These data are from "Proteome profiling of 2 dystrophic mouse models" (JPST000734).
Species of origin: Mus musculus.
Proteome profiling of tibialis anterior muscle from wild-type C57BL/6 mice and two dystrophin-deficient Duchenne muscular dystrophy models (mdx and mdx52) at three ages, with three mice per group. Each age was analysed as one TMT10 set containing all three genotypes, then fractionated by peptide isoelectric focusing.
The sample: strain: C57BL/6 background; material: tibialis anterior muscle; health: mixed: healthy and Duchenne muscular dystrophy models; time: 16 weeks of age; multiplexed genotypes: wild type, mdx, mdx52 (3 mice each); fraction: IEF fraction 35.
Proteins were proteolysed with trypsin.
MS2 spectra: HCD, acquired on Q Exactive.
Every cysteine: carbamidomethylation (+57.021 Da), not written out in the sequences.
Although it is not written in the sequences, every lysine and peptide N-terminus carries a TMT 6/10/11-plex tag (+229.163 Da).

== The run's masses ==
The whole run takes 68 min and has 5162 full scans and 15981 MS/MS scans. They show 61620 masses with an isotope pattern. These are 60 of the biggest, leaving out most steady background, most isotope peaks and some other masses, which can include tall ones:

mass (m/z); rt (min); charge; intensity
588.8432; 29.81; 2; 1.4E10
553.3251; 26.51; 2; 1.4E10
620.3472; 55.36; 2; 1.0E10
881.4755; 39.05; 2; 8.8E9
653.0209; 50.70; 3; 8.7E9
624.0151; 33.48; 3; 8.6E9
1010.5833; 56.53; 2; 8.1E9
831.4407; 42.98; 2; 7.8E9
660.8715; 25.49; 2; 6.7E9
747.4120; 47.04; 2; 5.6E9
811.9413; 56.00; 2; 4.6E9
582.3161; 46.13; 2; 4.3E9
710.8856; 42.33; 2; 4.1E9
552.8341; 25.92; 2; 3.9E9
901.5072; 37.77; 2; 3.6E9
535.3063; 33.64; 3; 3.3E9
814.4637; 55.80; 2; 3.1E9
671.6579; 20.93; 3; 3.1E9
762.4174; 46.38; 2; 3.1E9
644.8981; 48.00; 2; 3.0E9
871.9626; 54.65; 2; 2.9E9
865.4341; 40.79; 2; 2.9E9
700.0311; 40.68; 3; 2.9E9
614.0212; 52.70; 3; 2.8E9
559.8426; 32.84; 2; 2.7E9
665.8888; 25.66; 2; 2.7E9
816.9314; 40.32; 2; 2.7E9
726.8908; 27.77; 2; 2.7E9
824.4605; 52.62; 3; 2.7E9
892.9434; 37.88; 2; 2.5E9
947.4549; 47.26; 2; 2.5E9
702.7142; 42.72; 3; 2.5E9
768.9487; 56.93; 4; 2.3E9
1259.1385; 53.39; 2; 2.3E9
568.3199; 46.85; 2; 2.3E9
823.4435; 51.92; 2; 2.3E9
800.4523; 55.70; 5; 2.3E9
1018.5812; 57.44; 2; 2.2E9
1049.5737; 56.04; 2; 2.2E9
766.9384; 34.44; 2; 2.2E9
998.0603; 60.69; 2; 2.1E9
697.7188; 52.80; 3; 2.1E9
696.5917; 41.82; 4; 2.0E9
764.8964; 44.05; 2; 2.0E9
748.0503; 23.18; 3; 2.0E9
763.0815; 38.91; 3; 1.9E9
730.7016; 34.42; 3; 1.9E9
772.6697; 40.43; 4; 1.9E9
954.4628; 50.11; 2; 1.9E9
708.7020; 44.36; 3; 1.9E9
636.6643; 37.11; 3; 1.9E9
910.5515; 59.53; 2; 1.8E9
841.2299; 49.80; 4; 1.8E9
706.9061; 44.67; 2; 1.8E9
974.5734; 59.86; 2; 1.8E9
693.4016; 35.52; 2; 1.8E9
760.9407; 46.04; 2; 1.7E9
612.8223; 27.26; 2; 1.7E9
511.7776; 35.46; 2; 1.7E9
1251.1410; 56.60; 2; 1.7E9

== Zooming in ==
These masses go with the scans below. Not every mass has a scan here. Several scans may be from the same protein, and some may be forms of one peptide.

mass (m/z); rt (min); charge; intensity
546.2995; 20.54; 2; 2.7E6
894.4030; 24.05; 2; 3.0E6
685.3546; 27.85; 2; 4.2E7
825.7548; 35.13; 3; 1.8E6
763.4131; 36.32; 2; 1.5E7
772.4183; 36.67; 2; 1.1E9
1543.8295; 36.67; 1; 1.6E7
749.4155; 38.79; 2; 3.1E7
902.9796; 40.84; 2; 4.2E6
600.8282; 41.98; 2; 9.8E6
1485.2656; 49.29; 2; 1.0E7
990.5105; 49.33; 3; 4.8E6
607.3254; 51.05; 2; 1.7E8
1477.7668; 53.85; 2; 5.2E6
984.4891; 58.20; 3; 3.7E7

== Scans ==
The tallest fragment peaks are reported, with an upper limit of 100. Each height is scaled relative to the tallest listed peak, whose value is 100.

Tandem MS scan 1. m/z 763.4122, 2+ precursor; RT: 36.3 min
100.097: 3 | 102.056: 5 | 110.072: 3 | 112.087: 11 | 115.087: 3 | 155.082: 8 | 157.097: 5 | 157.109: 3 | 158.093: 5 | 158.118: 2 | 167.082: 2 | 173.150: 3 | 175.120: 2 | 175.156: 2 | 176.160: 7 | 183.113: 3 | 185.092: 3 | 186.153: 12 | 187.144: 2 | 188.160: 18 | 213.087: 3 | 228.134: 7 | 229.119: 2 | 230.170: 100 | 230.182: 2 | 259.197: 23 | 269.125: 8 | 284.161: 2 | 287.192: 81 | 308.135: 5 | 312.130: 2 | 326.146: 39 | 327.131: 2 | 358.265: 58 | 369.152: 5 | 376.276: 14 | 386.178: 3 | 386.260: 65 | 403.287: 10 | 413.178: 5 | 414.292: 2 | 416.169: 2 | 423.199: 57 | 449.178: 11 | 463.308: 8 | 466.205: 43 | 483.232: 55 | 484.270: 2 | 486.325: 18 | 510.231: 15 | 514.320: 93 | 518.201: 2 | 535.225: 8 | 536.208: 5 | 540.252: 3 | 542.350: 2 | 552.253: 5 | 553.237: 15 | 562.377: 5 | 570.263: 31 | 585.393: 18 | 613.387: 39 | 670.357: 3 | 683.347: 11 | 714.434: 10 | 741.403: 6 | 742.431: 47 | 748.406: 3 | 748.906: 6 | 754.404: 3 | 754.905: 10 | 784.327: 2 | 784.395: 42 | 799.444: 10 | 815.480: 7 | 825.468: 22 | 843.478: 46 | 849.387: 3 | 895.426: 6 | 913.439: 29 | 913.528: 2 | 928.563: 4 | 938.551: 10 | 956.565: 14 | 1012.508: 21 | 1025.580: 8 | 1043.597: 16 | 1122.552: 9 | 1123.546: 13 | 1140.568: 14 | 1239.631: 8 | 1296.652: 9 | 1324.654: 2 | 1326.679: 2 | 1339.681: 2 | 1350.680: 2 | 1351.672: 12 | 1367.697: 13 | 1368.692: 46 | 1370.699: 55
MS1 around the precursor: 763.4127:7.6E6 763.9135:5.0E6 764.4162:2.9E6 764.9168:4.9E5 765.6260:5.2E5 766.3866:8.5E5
Sequences that fit:
1. GVQVETISPGD[-18.0106]GR (0.85)
Assignments:
| m/z | ion |
|---|---|
| 102.056 | E immonium |
| 112.087 | R-NH3 immonium |
| 155.082 | internal PG |
| 157.097 | internal SP-CO |
| 157.109 | y1-H2O+ |
| 158.093 | y1-NH3+ |
| 167.082 | internal SP-H2O |
| 175.120 | y1+ |
| 185.092 | internal SP |
| 228.134 | internal VQ |
| 229.119 | internal VE |
| 230.170 | cleaved tag |
| 259.197 | a1+ |
| 287.192 | b1+ |
| 312.130 | y3-NH3+ |
| 358.265 | a2+ |
| 369.152 | y4-NH3+ |
| 386.178 | y4+ |
| 386.260 | b2+ |
| 466.205 | y5-NH3+ |
| 483.232 | y5+ |
| 486.325 | a3+ |
| 514.320 | b3+ |
| 552.253 | y6-H2O+ |
| 553.237 | y6-NH3+ |
| 570.263 | y6+ |
| 585.393 | a4+ |
| 613.387 | b4+ |
| 683.347 | y7+ |
| 714.434 | a5+ |
| 742.431 | b5+ |
| 754.404 | p-H2O++ |
| 754.905 | p-NH3++ |
| 784.395 | y8+ |
| 815.480 | a6+ |
| 825.468 | b6-H2O+ |
| 843.478 | b6+ |
| 895.426 | y9-H2O+ |
| 913.439 | y9+ |
| 928.563 | a7+ |
| 938.551 | b7-H2O+ |
| 956.565 | b7+ |
| 1012.508 | y10+ |
| 1025.580 | b8-H2O+ |
| 1043.597 | b8+ |
| 1122.552 | y11-H2O+ |
| 1123.546 | y11-NH3+ |
| 1140.568 | y11+ |
| 1239.631 | y12+ |

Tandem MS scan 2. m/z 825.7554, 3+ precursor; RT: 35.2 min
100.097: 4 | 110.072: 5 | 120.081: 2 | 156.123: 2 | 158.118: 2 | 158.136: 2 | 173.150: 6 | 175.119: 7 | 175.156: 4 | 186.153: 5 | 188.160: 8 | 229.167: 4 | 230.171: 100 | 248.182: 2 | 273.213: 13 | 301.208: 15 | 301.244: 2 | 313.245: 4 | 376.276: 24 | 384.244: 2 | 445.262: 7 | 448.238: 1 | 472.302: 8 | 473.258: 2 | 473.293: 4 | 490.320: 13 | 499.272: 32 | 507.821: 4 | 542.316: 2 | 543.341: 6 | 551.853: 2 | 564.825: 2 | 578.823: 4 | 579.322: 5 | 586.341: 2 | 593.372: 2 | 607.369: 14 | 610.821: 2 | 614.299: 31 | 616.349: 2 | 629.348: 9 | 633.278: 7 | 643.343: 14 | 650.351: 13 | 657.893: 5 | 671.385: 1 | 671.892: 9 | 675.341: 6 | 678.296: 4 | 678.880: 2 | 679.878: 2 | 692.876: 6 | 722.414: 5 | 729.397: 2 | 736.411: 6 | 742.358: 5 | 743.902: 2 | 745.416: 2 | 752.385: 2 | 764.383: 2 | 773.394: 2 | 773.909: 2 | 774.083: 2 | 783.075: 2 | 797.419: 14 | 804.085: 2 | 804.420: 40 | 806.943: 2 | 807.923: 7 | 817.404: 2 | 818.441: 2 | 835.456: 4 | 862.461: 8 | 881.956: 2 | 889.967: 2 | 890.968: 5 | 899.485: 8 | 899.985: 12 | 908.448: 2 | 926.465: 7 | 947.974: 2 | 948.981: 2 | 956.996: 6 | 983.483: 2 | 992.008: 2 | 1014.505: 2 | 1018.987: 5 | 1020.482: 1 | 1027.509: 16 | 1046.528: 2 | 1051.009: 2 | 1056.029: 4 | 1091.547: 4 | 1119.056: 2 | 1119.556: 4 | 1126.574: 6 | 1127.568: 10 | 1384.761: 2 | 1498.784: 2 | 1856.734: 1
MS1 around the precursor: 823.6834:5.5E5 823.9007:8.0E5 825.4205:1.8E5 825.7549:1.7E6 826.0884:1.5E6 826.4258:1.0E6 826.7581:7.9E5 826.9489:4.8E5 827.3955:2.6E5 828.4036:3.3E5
Sequences that fit:
1. AM[+15.9949]N[+0.9840]DQGKEVTEFCNK (0.98)
Assignments:
| m/z | ion |
|---|---|
| 120.081 | F immonium |
| 230.171 | cleaved tag |
| 273.213 | a1+ |
| 301.208 | b1+ |
| 376.276 | y1+ |
| 384.244 | b2-CH4SO+ |
| 448.238 | b2+ |
| 473.293 | y2-NH3+ |
| 490.320 | y2+ |
| 499.272 | b3-CH4SO+ |
| 610.821 | b7++ |
| 614.299 | b4-CH4SO+ |
| 650.351 | y3+ |
| 675.341 | b8++ |
| 678.296 | b4+ |
| 742.358 | b5-CH4SO+ |
| 797.419 | y4+ |
| 804.420 | p-CH4SO+++ |
| 806.943 | y9++ |
| 835.456 | y10++ |
| 890.968 | y11-NH3++ |
| 899.485 | y11++ |
| 899.985 | y11++ iso1 |
| 908.448 | y5-H2O+ |
| 926.465 | y5+ |
| 956.996 | y12++ |
| 1014.505 | y13++ |
| 1027.509 | y6+ |
| 1126.574 | y7+ |

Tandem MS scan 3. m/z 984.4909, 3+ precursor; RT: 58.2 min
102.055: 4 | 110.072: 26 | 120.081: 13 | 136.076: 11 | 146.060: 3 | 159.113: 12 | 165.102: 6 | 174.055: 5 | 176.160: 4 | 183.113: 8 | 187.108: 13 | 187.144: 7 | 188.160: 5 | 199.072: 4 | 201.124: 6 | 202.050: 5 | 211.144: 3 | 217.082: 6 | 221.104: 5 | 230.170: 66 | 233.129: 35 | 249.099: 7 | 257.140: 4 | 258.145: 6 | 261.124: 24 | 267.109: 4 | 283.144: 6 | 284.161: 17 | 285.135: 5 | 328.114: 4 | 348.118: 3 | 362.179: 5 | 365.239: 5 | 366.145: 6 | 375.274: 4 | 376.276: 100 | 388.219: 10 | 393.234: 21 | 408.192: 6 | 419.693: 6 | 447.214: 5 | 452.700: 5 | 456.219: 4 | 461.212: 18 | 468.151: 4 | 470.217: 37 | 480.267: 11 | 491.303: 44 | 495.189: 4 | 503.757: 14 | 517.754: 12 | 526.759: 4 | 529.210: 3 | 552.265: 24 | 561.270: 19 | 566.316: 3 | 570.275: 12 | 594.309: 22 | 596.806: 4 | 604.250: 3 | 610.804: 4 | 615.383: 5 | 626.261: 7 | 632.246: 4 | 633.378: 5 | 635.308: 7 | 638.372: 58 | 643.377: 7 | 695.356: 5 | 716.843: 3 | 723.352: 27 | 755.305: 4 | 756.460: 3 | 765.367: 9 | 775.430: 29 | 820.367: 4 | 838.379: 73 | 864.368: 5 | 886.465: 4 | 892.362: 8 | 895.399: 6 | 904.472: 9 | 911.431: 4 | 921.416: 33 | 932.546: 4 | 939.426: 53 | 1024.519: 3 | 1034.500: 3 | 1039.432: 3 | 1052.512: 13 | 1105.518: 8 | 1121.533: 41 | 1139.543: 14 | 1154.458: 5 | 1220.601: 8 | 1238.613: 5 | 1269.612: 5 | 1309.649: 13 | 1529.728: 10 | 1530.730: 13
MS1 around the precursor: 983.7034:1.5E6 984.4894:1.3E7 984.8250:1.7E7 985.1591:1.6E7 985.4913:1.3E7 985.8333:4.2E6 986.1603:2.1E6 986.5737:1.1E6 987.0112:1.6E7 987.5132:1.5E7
Sequences that fit:
1. YSNEDTLSVALPYFW[+31.9898]EHFDK (0.90)
Assignments:
| m/z | ion |
|---|---|
| 102.055 | E immonium |
| 110.072 | H immonium |
| 120.081 | F immonium |
| 136.076 | Y immonium |
| 159.113 | internal SV-CO |
| 183.113 | internal LS-H2O |
| 187.108 | internal SV |
| 199.072 | internal DT-H2O |
| 201.124 | internal LS |
| 211.144 | internal LP |
| 217.082 | internal DT |
| 230.170 | cleaved tag |
| 233.129 | internal PY-CO |
| 249.099 | internal EH-H2O |
| 257.140 | internal HF-CO |
| 258.145 | internal SVA |
| 261.124 | internal PY |
| 267.109 | internal EH |
| 285.135 | internal HF |
| 348.118 | internal W[+31.9898]E |
| 365.239 | a1+ |
| 366.145 | internal FW[+31.9898] |
| 376.276 | y1+ |
| 388.219 | y4++ |
| 393.234 | b1+ |
| 408.192 | internal PYF |
| 480.267 | b2+ |
| 491.303 | y2+ |
| 495.189 | internal FW[+31.9898]E |
| 529.210 | internal YFW[+31.9898] |
| 566.316 | a3+ |
| 594.309 | b3+ |
| 626.261 | internal PYFW[+31.9898] |
| 632.246 | internal FW[+31.9898]EH |
| 635.308 | y7++ |
| 638.372 | y3+ |
| 695.356 | a4+ |
| 716.843 | y8++ |
| 723.352 | b4+ |
| 755.305 | internal PYFW[+31.9898]E |
| 765.367 | y9++ |
| 775.430 | y4+ |
| 820.367 | b5-H2O+ |
| 838.379 | b5+ |
| 886.465 | y5-H2O+ |
| 892.362 | internal PYFW[+31.9898]EH |
| 904.472 | y5+ |
| 911.431 | a6+ |
| 921.416 | b6-H2O+ |
| 939.426 | b6+ |
| 1024.519 | a7+ |
| 1034.500 | b7-H2O+ |
| 1052.512 | b7+ |
| 1105.518 | y6-NH3+ |
| 1121.533 | b8-H2O+ |
| 1139.543 | b8+ |
| 1220.601 | b9-H2O+ |
| 1238.613 | b9+ |
| 1269.612 | y7+ |
| 1309.649 | b10+ |
| 1529.728 | y9+ |
| 1530.730 | y9+ iso1 |

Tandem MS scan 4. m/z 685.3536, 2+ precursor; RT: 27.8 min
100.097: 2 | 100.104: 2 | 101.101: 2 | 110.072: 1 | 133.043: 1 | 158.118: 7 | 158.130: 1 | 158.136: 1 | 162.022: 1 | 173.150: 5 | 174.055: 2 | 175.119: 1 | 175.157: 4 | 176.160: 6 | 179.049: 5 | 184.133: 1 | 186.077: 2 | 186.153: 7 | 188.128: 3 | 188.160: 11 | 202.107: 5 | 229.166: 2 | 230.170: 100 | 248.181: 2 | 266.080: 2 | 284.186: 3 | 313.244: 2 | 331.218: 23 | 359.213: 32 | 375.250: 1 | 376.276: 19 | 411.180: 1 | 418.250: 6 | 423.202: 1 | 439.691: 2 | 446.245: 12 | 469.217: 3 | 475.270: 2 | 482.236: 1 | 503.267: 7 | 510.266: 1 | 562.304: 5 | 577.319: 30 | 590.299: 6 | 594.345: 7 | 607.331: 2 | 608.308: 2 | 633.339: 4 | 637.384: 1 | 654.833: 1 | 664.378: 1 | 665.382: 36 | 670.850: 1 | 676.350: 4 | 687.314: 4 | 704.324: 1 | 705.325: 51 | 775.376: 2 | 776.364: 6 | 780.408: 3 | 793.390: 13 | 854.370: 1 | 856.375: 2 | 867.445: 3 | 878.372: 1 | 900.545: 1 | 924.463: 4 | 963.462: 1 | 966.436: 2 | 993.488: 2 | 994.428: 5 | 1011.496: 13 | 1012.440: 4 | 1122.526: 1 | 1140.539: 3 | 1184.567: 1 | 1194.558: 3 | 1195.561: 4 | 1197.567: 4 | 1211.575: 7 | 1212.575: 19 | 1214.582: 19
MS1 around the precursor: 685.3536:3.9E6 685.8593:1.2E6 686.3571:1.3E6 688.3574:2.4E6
Sequences that fit:
1. ESGSDAW[+31.9898]K (0.90)
Assignments:
| m/z | ion |
|---|---|
| 230.170 | cleaved tag |
| 331.218 | a1+ |
| 359.213 | b1+ |
| 376.276 | y1+ |
| 418.250 | a2+ |
| 446.245 | b2+ |
| 475.270 | a3+ |
| 503.267 | b3+ |
| 562.304 | a4+ |
| 577.319 | y2-NH3+ |
| 590.299 | b4+ |
| 594.345 | y2+ |
| 665.382 | y3+ |
| 676.350 | p-H2O++ |
| 687.314 | b5-H2O+ |
| 705.325 | b5+ |
| 776.364 | b6+ |
| 780.408 | y4+ |
| 867.445 | y5+ |
| 924.463 | y6+ |
| 966.436 | a7+ |
| 993.488 | y7-H2O+ |
| 994.428 | b7+ |
| 1011.496 | y7+ |

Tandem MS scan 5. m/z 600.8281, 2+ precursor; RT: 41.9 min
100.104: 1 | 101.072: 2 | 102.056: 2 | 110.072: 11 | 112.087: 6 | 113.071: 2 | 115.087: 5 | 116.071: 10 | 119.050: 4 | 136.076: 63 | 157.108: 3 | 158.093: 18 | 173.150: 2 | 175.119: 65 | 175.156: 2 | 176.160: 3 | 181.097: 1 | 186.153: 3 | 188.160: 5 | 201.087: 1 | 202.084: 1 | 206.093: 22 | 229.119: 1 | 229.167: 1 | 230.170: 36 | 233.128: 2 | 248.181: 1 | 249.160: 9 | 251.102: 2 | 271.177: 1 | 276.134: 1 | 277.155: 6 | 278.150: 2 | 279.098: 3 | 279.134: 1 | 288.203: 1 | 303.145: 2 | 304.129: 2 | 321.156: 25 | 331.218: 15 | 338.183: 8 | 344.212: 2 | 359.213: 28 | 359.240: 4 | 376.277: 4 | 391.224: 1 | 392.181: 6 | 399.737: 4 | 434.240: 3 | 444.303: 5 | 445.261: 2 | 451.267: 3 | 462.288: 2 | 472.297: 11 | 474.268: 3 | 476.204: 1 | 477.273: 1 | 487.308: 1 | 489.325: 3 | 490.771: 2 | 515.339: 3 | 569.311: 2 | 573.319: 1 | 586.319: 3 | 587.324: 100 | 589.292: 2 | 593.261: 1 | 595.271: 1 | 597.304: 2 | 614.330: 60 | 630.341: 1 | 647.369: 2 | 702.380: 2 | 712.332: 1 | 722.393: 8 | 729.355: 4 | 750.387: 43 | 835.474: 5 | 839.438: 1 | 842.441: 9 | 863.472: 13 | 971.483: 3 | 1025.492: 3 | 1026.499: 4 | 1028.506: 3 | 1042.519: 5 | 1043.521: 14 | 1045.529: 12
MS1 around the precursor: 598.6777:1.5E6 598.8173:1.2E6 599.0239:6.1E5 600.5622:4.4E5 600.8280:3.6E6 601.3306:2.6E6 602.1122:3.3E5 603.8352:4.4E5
Sequences that fit:
1. EIDYIYR (0.99)
Assignments:
| m/z | ion |
|---|---|
| 102.056 | E immonium |
| 112.087 | R-NH3 immonium |
| 136.076 | Y immonium |
| 157.108 | y1-H2O+ |
| 158.093 | y1-NH3+ |
| 175.119 | y1+ |
| 229.119 | internal ID |
| 230.170 | cleaved tag |
| 249.160 | internal YI-CO |
| 251.102 | internal DY-CO |
| 277.155 | internal YI |
| 279.098 | internal DY |
| 321.156 | y2-NH3+ |
| 331.218 | a1+ |
| 338.183 | y2+ |
| 359.213 | b1+ |
| 392.181 | internal IDY |
| 434.240 | y3-NH3+ |
| 444.303 | a2+ |
| 451.267 | y3+ |
| 472.297 | b2+ |
| 569.311 | b3-H2O+ |
| 587.324 | b3+ |
| 597.304 | y4-NH3+ |
| 614.330 | y4+ |
| 712.332 | y5-NH3+ |
| 722.393 | a4+ |
| 729.355 | y5+ |
| 750.387 | b4+ |
| 835.474 | a5+ |
| 842.441 | y6+ |
| 863.472 | b5+ |

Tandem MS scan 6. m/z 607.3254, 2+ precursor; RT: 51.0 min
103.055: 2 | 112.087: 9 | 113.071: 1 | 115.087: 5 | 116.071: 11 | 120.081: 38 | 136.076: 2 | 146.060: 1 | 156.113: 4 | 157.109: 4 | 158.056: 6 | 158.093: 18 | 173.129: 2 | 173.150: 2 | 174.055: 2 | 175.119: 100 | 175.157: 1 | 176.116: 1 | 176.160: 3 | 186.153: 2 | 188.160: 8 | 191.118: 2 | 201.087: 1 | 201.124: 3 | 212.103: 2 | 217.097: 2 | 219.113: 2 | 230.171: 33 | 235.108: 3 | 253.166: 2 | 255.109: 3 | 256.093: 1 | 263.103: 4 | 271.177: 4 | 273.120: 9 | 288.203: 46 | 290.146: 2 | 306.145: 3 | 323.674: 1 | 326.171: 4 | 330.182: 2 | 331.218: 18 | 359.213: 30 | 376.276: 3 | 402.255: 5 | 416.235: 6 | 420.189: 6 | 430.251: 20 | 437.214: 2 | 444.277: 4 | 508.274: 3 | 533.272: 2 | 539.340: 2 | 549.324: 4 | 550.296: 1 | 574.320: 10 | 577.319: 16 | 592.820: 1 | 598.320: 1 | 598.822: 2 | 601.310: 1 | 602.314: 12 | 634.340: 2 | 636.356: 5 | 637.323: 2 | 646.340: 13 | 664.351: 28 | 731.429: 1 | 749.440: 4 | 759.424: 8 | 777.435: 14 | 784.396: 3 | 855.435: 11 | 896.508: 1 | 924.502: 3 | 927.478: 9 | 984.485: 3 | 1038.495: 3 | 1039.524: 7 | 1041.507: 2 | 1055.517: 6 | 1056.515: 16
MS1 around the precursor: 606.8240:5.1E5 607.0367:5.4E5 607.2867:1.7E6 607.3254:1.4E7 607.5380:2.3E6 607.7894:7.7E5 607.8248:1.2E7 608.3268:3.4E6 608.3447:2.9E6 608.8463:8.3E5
Sequences that fit:
1. EAFSLFDR (0.99)
Assignments:
| m/z | ion |
|---|---|
| 112.087 | R-NH3 immonium |
| 120.081 | F immonium |
| 157.109 | y1-H2O+ |
| 158.093 | y1-NH3+ |
| 173.129 | internal SL-CO |
| 175.119 | y1+ |
| 191.118 | internal AF-CO |
| 201.124 | internal SL |
| 217.097 | internal FS-H2O |
| 219.113 | internal AF |
| 230.171 | cleaved tag |
| 235.108 | internal FS |
| 263.103 | internal FD |
| 273.120 | y2-NH3+ |
| 290.146 | y2+ |
| 306.145 | internal AFS |
| 331.218 | a1+ |
| 359.213 | b1+ |
| 402.255 | a2+ |
| 420.189 | y3-NH3+ |
| 430.251 | b2+ |
| 437.214 | y3+ |
| 533.272 | y4-NH3+ |
| 549.324 | a3+ |
| 550.296 | y4+ |
| 577.319 | b3+ |
| 598.320 | p-H2O++ |
| 598.822 | p-H2O++ iso1 |
| 636.356 | a4+ |
| 637.323 | y5+ |
| 646.340 | b4-H2O+ |
| 664.351 | b4+ |
| 749.440 | a5+ |
| 759.424 | b5-H2O+ |
| 777.435 | b5+ |
| 784.396 | y6+ |
| 855.435 | y7+ |
| 896.508 | a6+ |
| 924.502 | b6+ |
| 1039.524 | b7+ |

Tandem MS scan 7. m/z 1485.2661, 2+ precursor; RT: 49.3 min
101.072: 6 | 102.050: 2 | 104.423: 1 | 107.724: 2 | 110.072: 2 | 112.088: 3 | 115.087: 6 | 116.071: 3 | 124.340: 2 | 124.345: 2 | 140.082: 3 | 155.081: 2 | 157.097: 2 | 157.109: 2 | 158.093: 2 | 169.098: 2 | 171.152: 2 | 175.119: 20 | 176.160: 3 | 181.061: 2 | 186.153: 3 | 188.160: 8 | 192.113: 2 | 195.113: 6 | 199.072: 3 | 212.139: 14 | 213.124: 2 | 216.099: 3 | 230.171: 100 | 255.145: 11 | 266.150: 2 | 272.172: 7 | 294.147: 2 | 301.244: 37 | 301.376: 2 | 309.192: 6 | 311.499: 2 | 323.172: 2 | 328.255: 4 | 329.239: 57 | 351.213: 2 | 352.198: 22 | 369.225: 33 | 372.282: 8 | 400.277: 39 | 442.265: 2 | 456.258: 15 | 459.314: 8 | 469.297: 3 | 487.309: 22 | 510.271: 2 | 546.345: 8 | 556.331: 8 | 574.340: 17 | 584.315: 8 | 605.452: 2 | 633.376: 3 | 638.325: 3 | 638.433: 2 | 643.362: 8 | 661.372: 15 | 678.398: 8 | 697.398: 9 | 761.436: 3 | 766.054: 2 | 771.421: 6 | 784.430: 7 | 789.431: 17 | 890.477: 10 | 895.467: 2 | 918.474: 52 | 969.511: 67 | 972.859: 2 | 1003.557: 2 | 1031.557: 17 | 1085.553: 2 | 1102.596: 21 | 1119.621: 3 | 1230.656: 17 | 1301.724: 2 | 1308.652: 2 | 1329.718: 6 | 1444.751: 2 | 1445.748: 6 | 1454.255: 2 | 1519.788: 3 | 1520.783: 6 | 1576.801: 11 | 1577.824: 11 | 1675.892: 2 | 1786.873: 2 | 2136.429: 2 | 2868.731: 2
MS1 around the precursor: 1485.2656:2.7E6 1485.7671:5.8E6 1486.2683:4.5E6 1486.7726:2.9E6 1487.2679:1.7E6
Sequences that fit:
1. VASSSQELAQVGPAAM[+15.9949]LN[+0.9840]GQSLQSPPR (0.90)
Assignments:
| m/z | ion |
|---|---|
| 101.072 | Q immonium |
| 112.088 | R-NH3 immonium |
| 155.081 | internal GP |
| 157.097 | internal VG |
| 157.109 | y1-H2O+ |
| 158.093 | y1-NH3+ |
| 169.098 | internal PA |
| 175.119 | y1+ |
| 195.113 | internal PP |
| 216.099 | internal SQ |
| 230.171 | cleaved tag |
| 255.145 | y2-NH3+ |
| 272.172 | y2+ |
| 301.244 | a1+ |
| 329.239 | b1+ |
| 351.213 | y3-H2O+ |
| 352.198 | y3-NH3+ |
| 369.225 | y3+ |
| 372.282 | a2+ |
| 400.277 | b2+ |
| 456.258 | y4+ |
| 459.314 | a3+ |
| 469.297 | b3-H2O+ |
| 487.309 | b3+ |
| 546.345 | a4+ |
| 556.331 | b4-H2O+ |
| 574.340 | b4+ |
| 584.315 | y5+ |
| 633.376 | a5+ |
| 643.362 | b5-H2O+ |
| 661.372 | b5+ |
| 697.398 | y6+ |
| 761.436 | a6+ |
| 771.421 | b6-H2O+ |
| 784.430 | y7+ |
| 789.431 | b6+ |
| 890.477 | a7+ |
| 895.467 | y8-NH3+ |
| 918.474 | b7+ |
| 969.511 | y9+ |
| 1003.557 | a8+ |
| 1031.557 | b8+ |
| 1102.596 | b9+ |
| 1230.656 | b10+ |
| 1301.724 | a11+ |
| 1329.718 | b11+ |
| 1519.788 | y15-CH4SO+ |
| 1576.801 | y16-CH4SO+ |

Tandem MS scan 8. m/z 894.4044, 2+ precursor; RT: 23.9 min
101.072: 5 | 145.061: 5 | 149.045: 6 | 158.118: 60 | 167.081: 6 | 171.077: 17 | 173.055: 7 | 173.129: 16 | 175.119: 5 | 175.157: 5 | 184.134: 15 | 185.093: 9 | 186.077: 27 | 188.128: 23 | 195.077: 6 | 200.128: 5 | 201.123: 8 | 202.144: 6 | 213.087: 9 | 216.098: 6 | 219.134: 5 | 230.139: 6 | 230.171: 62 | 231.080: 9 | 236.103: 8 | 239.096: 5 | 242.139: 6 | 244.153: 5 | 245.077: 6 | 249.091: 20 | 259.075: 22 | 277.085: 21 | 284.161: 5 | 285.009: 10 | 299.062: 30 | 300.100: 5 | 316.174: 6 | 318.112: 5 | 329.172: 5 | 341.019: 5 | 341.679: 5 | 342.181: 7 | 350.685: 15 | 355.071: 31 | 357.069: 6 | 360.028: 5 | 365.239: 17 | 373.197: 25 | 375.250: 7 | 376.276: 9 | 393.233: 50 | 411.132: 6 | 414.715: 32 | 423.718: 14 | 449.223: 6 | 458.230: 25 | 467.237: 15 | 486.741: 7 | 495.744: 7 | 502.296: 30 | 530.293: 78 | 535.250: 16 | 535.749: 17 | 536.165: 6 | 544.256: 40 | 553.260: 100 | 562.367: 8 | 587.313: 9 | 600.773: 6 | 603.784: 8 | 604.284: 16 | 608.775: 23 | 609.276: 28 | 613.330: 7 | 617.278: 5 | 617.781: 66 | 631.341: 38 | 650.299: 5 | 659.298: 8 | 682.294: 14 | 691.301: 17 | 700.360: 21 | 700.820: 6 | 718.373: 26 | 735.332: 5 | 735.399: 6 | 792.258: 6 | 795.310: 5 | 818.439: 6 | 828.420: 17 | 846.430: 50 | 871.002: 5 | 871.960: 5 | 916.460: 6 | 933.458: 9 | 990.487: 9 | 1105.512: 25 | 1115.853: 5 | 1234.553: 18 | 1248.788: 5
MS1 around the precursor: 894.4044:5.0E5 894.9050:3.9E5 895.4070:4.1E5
Sequences that fit:
1. YHTSQSGDEM[+15.9949]TSLS (0.99)
Assignments:
| m/z | ion |
|---|---|
| 101.072 | Q immonium |
| 145.061 | internal SG |
| 173.055 | internal GD |
| 201.123 | y2-H2O+ |
| 216.098 | internal SQ |
| 219.134 | y2+ |
| 230.171 | cleaved tag |
| 231.080 | internal M[+15.9949]T-H2O |
| 245.077 | internal DE |
| 249.091 | internal M[+15.9949]T |
| 259.075 | internal EM[+15.9949]-H2O |
| 277.085 | internal EM[+15.9949] |
| 365.239 | a1+ |
| 393.233 | b1+ |
| 486.741 | b7-H2O++ |
| 495.744 | b7++ |
| 502.296 | a2+ |
| 530.293 | b2+ |
| 544.256 | b8-H2O++ |
| 553.260 | b8++ |
| 608.775 | b9-H2O++ |
| 609.276 | b9-H2O++ iso1 |
| 613.330 | b3-H2O+ |
| 617.781 | b9++ |
| 631.341 | b3+ |
| 682.294 | b10-H2O++ |
| 691.301 | b10++ |
| 700.360 | b4-H2O+ |
| 718.373 | b4+ |
| 818.439 | a5+ |
| 828.420 | b5-H2O+ |
| 846.430 | b5+ |
| 933.458 | b6+ |
| 990.487 | b7+ |
| 1105.512 | b8+ |
| 1234.553 | b9+ |

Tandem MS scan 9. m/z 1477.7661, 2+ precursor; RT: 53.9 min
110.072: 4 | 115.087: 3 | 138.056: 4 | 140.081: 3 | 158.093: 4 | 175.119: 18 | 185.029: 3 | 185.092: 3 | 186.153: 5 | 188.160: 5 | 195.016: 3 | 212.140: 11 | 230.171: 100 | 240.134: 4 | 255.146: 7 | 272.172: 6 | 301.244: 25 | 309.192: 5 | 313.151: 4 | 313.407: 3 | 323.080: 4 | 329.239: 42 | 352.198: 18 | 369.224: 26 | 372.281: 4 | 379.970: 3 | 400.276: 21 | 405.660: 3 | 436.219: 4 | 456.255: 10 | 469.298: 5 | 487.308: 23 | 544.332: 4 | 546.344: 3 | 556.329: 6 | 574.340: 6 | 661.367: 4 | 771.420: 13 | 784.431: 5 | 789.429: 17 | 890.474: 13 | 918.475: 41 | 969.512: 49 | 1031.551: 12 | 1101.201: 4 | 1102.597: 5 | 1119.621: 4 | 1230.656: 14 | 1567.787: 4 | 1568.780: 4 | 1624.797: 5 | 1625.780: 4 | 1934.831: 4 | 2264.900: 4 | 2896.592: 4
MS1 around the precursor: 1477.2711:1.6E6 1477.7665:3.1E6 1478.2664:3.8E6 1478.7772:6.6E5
Sequences that fit:
1. VASSSQELAQVGPAAMLN[+0.9840]GQSLQSPPR isolated at M+1 (0.90)
Assignments:
| m/z | ion |
|---|---|
| 158.093 | y1-NH3+ |
| 175.119 | y1+ |
| 185.092 | internal SP |
| 230.171 | cleaved tag |
| 240.134 | internal PAA |
| 255.146 | y2-NH3+ |
| 272.172 | y2+ |
| 301.244 | a1+ |
| 313.151 | internal QSP |
| 329.239 | b1+ |
| 352.198 | y3-NH3+ |
| 369.224 | y3+ |
| 372.281 | a2+ |
| 400.276 | b2+ |
| 456.255 | y4+ |
| 469.298 | b3-H2O+ |
| 487.308 | b3+ |
| 546.344 | a4+ |
| 556.329 | b4-H2O+ |
| 574.340 | b4+ |
| 661.367 | b5+ |
| 771.420 | b6-H2O+ |
| 784.431 | y7+ |
| 789.429 | b6+ |
| 890.474 | a7+ |
| 918.475 | b7+ |
| 969.512 | y9+ |
| 1031.551 | b8+ |
| 1102.597 | b9+ |
| 1230.656 | b10+ |
| 1567.787 | y15+ |
| 1568.780 | y15+ iso1 |
| 1624.797 | y16+ |

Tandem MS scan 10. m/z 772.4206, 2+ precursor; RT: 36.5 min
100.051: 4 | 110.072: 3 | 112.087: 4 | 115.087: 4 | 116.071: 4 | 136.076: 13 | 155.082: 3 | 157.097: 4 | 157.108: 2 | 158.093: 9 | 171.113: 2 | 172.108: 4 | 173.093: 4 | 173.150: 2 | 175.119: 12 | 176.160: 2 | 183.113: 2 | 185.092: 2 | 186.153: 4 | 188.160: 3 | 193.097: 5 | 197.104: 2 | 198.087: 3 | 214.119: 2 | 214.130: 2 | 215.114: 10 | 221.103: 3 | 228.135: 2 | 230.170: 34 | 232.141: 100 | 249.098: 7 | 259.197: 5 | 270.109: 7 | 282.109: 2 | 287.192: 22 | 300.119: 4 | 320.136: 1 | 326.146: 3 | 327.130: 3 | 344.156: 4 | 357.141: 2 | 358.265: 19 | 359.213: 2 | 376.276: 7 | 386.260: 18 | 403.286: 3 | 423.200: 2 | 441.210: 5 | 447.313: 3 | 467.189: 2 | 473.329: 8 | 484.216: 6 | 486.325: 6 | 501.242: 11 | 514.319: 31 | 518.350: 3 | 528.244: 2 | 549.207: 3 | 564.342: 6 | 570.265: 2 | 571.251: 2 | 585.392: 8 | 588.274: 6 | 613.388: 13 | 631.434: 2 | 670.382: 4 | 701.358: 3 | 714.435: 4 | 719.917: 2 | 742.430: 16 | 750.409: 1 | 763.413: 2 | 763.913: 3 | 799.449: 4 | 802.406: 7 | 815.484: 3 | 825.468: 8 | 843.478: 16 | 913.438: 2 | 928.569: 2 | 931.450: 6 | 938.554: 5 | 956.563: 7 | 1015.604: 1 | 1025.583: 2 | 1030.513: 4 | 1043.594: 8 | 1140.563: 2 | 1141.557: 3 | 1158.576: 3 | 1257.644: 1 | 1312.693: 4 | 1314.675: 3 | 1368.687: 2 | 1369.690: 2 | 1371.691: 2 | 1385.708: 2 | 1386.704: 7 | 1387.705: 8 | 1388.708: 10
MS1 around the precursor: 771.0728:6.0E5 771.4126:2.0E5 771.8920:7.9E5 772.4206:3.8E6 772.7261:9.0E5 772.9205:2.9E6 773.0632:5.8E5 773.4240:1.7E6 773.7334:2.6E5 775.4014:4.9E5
Relative to scan 1, the neutral mass is about 18.02 Da heavier. The peaks in common include scan 1's b2+, b3+, b4+, b5+, b6+, b7+, b8+ and y1+. Moved by the same mass: that scan's y5+ to 501.242, y6+ to 588.274, y7+ to 701.358, y8+ to 802.406, y9+ to 931.450.
Sequences that fit:
1. GVQVETISPGDGR (0.99)
Assignments:
| m/z | ion |
|---|---|
| 112.087 | R-NH3 immonium |
| 155.082 | internal PG |
| 157.097 | internal SP-CO |
| 157.108 | y1-H2O+ |
| 158.093 | y1-NH3+ |
| 175.119 | y1+ |
| 185.092 | internal SP |
| 214.130 | y2-H2O+ |
| 215.114 | y2-NH3+ |
| 228.135 | internal VQ |
| 230.170 | cleaved tag |
| 232.141 | y2+ |
| 259.197 | a1+ |
| 270.109 | internal PGD |
| 287.192 | b1+ |
| 327.130 | internal PGDG |
| 357.141 | internal SPGD |
| 358.265 | a2+ |
| 386.260 | b2+ |
| 484.216 | y5-NH3+ |
| 486.325 | a3+ |
| 501.242 | y5+ |
| 514.319 | b3+ |
| 570.265 | y6-H2O+ |
| 571.251 | y6-NH3+ |
| 585.392 | a4+ |
| 588.274 | y6+ |
| 613.388 | b4+ |
| 701.358 | y7+ |
| 714.435 | a5+ |
| 742.430 | b5+ |
| 763.413 | p-H2O++ |
| 763.913 | p-H2O++ iso1 |
| 802.406 | y8+ |
| 815.484 | a6+ |
| 825.468 | b6-H2O+ |
| 843.478 | b6+ |
| 913.438 | y9-H2O+ |
| 928.569 | a7+ |
| 931.450 | y9+ |
| 938.554 | b7-H2O+ |
| 956.563 | b7+ |
| 1015.604 | a8+ |
| 1025.583 | b8-H2O+ |
| 1030.513 | y10+ |
| 1043.594 | b8+ |
| 1140.563 | y11-H2O+ |
| 1141.557 | y11-NH3+ |
| 1158.576 | y11+ |
| 1257.644 | y12+ |
| 1312.693 | b11+ |

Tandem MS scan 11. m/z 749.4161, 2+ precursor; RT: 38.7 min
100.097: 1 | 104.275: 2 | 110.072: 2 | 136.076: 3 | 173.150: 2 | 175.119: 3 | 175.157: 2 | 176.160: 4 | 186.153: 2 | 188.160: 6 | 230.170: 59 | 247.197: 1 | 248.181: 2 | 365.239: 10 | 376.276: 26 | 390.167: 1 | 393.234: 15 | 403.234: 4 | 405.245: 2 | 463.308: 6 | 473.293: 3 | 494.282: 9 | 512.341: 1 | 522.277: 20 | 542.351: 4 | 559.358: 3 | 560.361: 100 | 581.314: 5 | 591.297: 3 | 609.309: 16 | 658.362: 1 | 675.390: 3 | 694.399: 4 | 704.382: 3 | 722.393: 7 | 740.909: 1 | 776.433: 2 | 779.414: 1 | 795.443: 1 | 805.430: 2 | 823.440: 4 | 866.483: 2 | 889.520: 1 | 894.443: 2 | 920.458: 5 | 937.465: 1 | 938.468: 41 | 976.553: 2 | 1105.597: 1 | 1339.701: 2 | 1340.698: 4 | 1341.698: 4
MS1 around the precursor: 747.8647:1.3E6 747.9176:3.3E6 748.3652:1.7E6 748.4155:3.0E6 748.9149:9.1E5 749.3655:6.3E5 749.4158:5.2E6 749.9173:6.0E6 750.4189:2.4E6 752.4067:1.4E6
Sequences that fit:
1. YESLTDPSK (0.99)
Assignments:
| m/z | ion |
|---|---|
| 136.076 | Y immonium |
| 230.170 | cleaved tag |
| 365.239 | a1+ |
| 376.276 | y1+ |
| 393.234 | b1+ |
| 463.308 | y2+ |
| 494.282 | a2+ |
| 522.277 | b2+ |
| 542.351 | y3-H2O+ |
| 560.361 | y3+ |
| 581.314 | a3+ |
| 591.297 | b3-H2O+ |
| 609.309 | b3+ |
| 658.362 | y4-NH3+ |
| 675.390 | y4+ |
| 694.399 | a4+ |
| 704.382 | b4-H2O+ |
| 722.393 | b4+ |
| 740.909 | p-NH3++ |
| 776.433 | y5+ |
| 795.443 | a5+ |
| 805.430 | b5-H2O+ |
| 823.440 | b5+ |
| 889.520 | y6+ |
| 920.458 | b6-H2O+ |
| 938.468 | b6+ |
| 976.553 | y7+ |
| 1105.597 | y8+ |

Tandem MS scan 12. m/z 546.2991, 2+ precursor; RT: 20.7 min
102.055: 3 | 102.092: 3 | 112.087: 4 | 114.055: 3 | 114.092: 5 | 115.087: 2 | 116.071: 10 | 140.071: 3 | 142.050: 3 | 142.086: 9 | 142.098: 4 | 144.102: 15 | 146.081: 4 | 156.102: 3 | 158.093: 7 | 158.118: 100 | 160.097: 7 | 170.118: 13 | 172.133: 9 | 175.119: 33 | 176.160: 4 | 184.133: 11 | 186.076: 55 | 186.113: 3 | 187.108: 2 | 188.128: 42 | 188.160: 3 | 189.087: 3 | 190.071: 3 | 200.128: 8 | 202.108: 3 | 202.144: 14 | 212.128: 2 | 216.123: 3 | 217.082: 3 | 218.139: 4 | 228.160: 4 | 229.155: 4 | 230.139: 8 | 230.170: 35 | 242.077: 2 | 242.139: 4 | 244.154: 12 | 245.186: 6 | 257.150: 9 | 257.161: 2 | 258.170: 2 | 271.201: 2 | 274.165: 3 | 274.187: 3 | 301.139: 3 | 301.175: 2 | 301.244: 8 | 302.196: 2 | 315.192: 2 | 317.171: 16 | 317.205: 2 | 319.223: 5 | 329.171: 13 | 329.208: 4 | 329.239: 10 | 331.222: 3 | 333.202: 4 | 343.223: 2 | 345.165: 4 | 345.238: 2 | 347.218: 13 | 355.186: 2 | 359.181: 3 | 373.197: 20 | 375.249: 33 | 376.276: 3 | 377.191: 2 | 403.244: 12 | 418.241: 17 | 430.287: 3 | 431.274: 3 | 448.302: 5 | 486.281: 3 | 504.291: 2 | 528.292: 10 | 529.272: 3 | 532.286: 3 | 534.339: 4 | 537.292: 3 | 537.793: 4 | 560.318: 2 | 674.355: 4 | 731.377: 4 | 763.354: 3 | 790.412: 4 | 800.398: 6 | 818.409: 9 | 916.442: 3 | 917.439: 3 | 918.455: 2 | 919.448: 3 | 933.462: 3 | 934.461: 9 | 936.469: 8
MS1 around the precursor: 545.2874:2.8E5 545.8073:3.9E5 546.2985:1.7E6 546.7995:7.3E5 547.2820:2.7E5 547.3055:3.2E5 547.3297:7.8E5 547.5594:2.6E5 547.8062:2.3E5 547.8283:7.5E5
Sequences that fit:
1. VTDEGSVR (0.90)
Assignments:
| m/z | ion |
|---|---|
| 102.055 | E immonium |
| 112.087 | R-NH3 immonium |
| 158.093 | y1-NH3+ |
| 175.119 | y1+ |
| 230.170 | cleaved tag |
| 257.161 | y2-NH3+ |
| 274.187 | y2+ |
| 301.244 | a1+ |
| 329.239 | b1+ |
| 418.241 | y4+ |
| 430.287 | b2+ |
| 529.272 | y5-H2O+ |
| 537.292 | p-H2O++ |
| 674.355 | b4+ |
| 731.377 | b5+ |
| 763.354 | y7+ |
| 790.412 | a6+ |
| 800.398 | b6-H2O+ |
| 818.409 | b6+ |

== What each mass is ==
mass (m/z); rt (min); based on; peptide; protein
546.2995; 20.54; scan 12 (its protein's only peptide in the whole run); VTDEGSVR; Synpo2l (rests on one peptide)
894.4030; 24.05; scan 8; YHTSQSGDEM[+15.9949]TSLS; Hsp90ab1
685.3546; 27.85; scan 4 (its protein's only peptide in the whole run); ESGSDAW[+31.9898]K; Aldh7a1 (rests on one peptide)
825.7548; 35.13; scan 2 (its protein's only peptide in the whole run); AM[+15.9949]N[+0.9840]DQGKEVTEFCNK; Ptges2 (rests on one peptide)
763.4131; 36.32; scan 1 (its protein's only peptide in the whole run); GVQVETISPGD[-18.0106]GR; Fkbp1a (rests on one peptide)
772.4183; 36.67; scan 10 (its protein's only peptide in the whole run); GVQVETISPGDGR; Fkbp1a (rests on one peptide)
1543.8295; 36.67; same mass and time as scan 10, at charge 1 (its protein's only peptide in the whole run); GVQVETISPGDGR; Fkbp1a (rests on one peptide)
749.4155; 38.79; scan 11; YESLTDPSK; Hsp90ab1 (or a close relative)
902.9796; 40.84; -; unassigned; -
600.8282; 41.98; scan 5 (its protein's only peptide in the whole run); EIDYIYR; Timmdc1 (rests on one peptide)
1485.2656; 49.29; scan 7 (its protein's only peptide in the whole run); VASSSQELAQVGPAAM[+15.9949]LN[+0.9840]GQSLQSPPR; Synpo2l (rests on one peptide)
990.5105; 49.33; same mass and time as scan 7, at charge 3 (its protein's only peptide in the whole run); VASSSQELAQVGPAAM[+15.9949]LN[+0.9840]GQSLQSPPR; Synpo2l (rests on one peptide)
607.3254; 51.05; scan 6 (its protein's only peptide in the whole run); EAFSLFDR; Myl4 (rests on one peptide)
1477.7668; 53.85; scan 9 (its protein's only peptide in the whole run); VASSSQELAQVGPAAMLN[+0.9840]GQSLQSPPR isolated at M+1; Synpo2l (rests on one peptide)
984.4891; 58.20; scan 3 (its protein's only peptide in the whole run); YSNEDTLSVALPYFW[+31.9898]EHFDK; Eef1g (rests on one peptide)

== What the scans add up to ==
- Scans 7, 9 and 12: 2 peptides of Synaptopodin 2-like protein (Synpo2l, Q8BWB1). These scans cover residues 84-91 and 395-421 of its 975 residues.
- Scans 8 and 11: 2 peptides of Heat shock protein HSP 90-beta (Hsp90ab1, P11499). These scans cover residues 56-64 and 457-470 of its 724 residues. 1 of the peptides could also come from a close relative.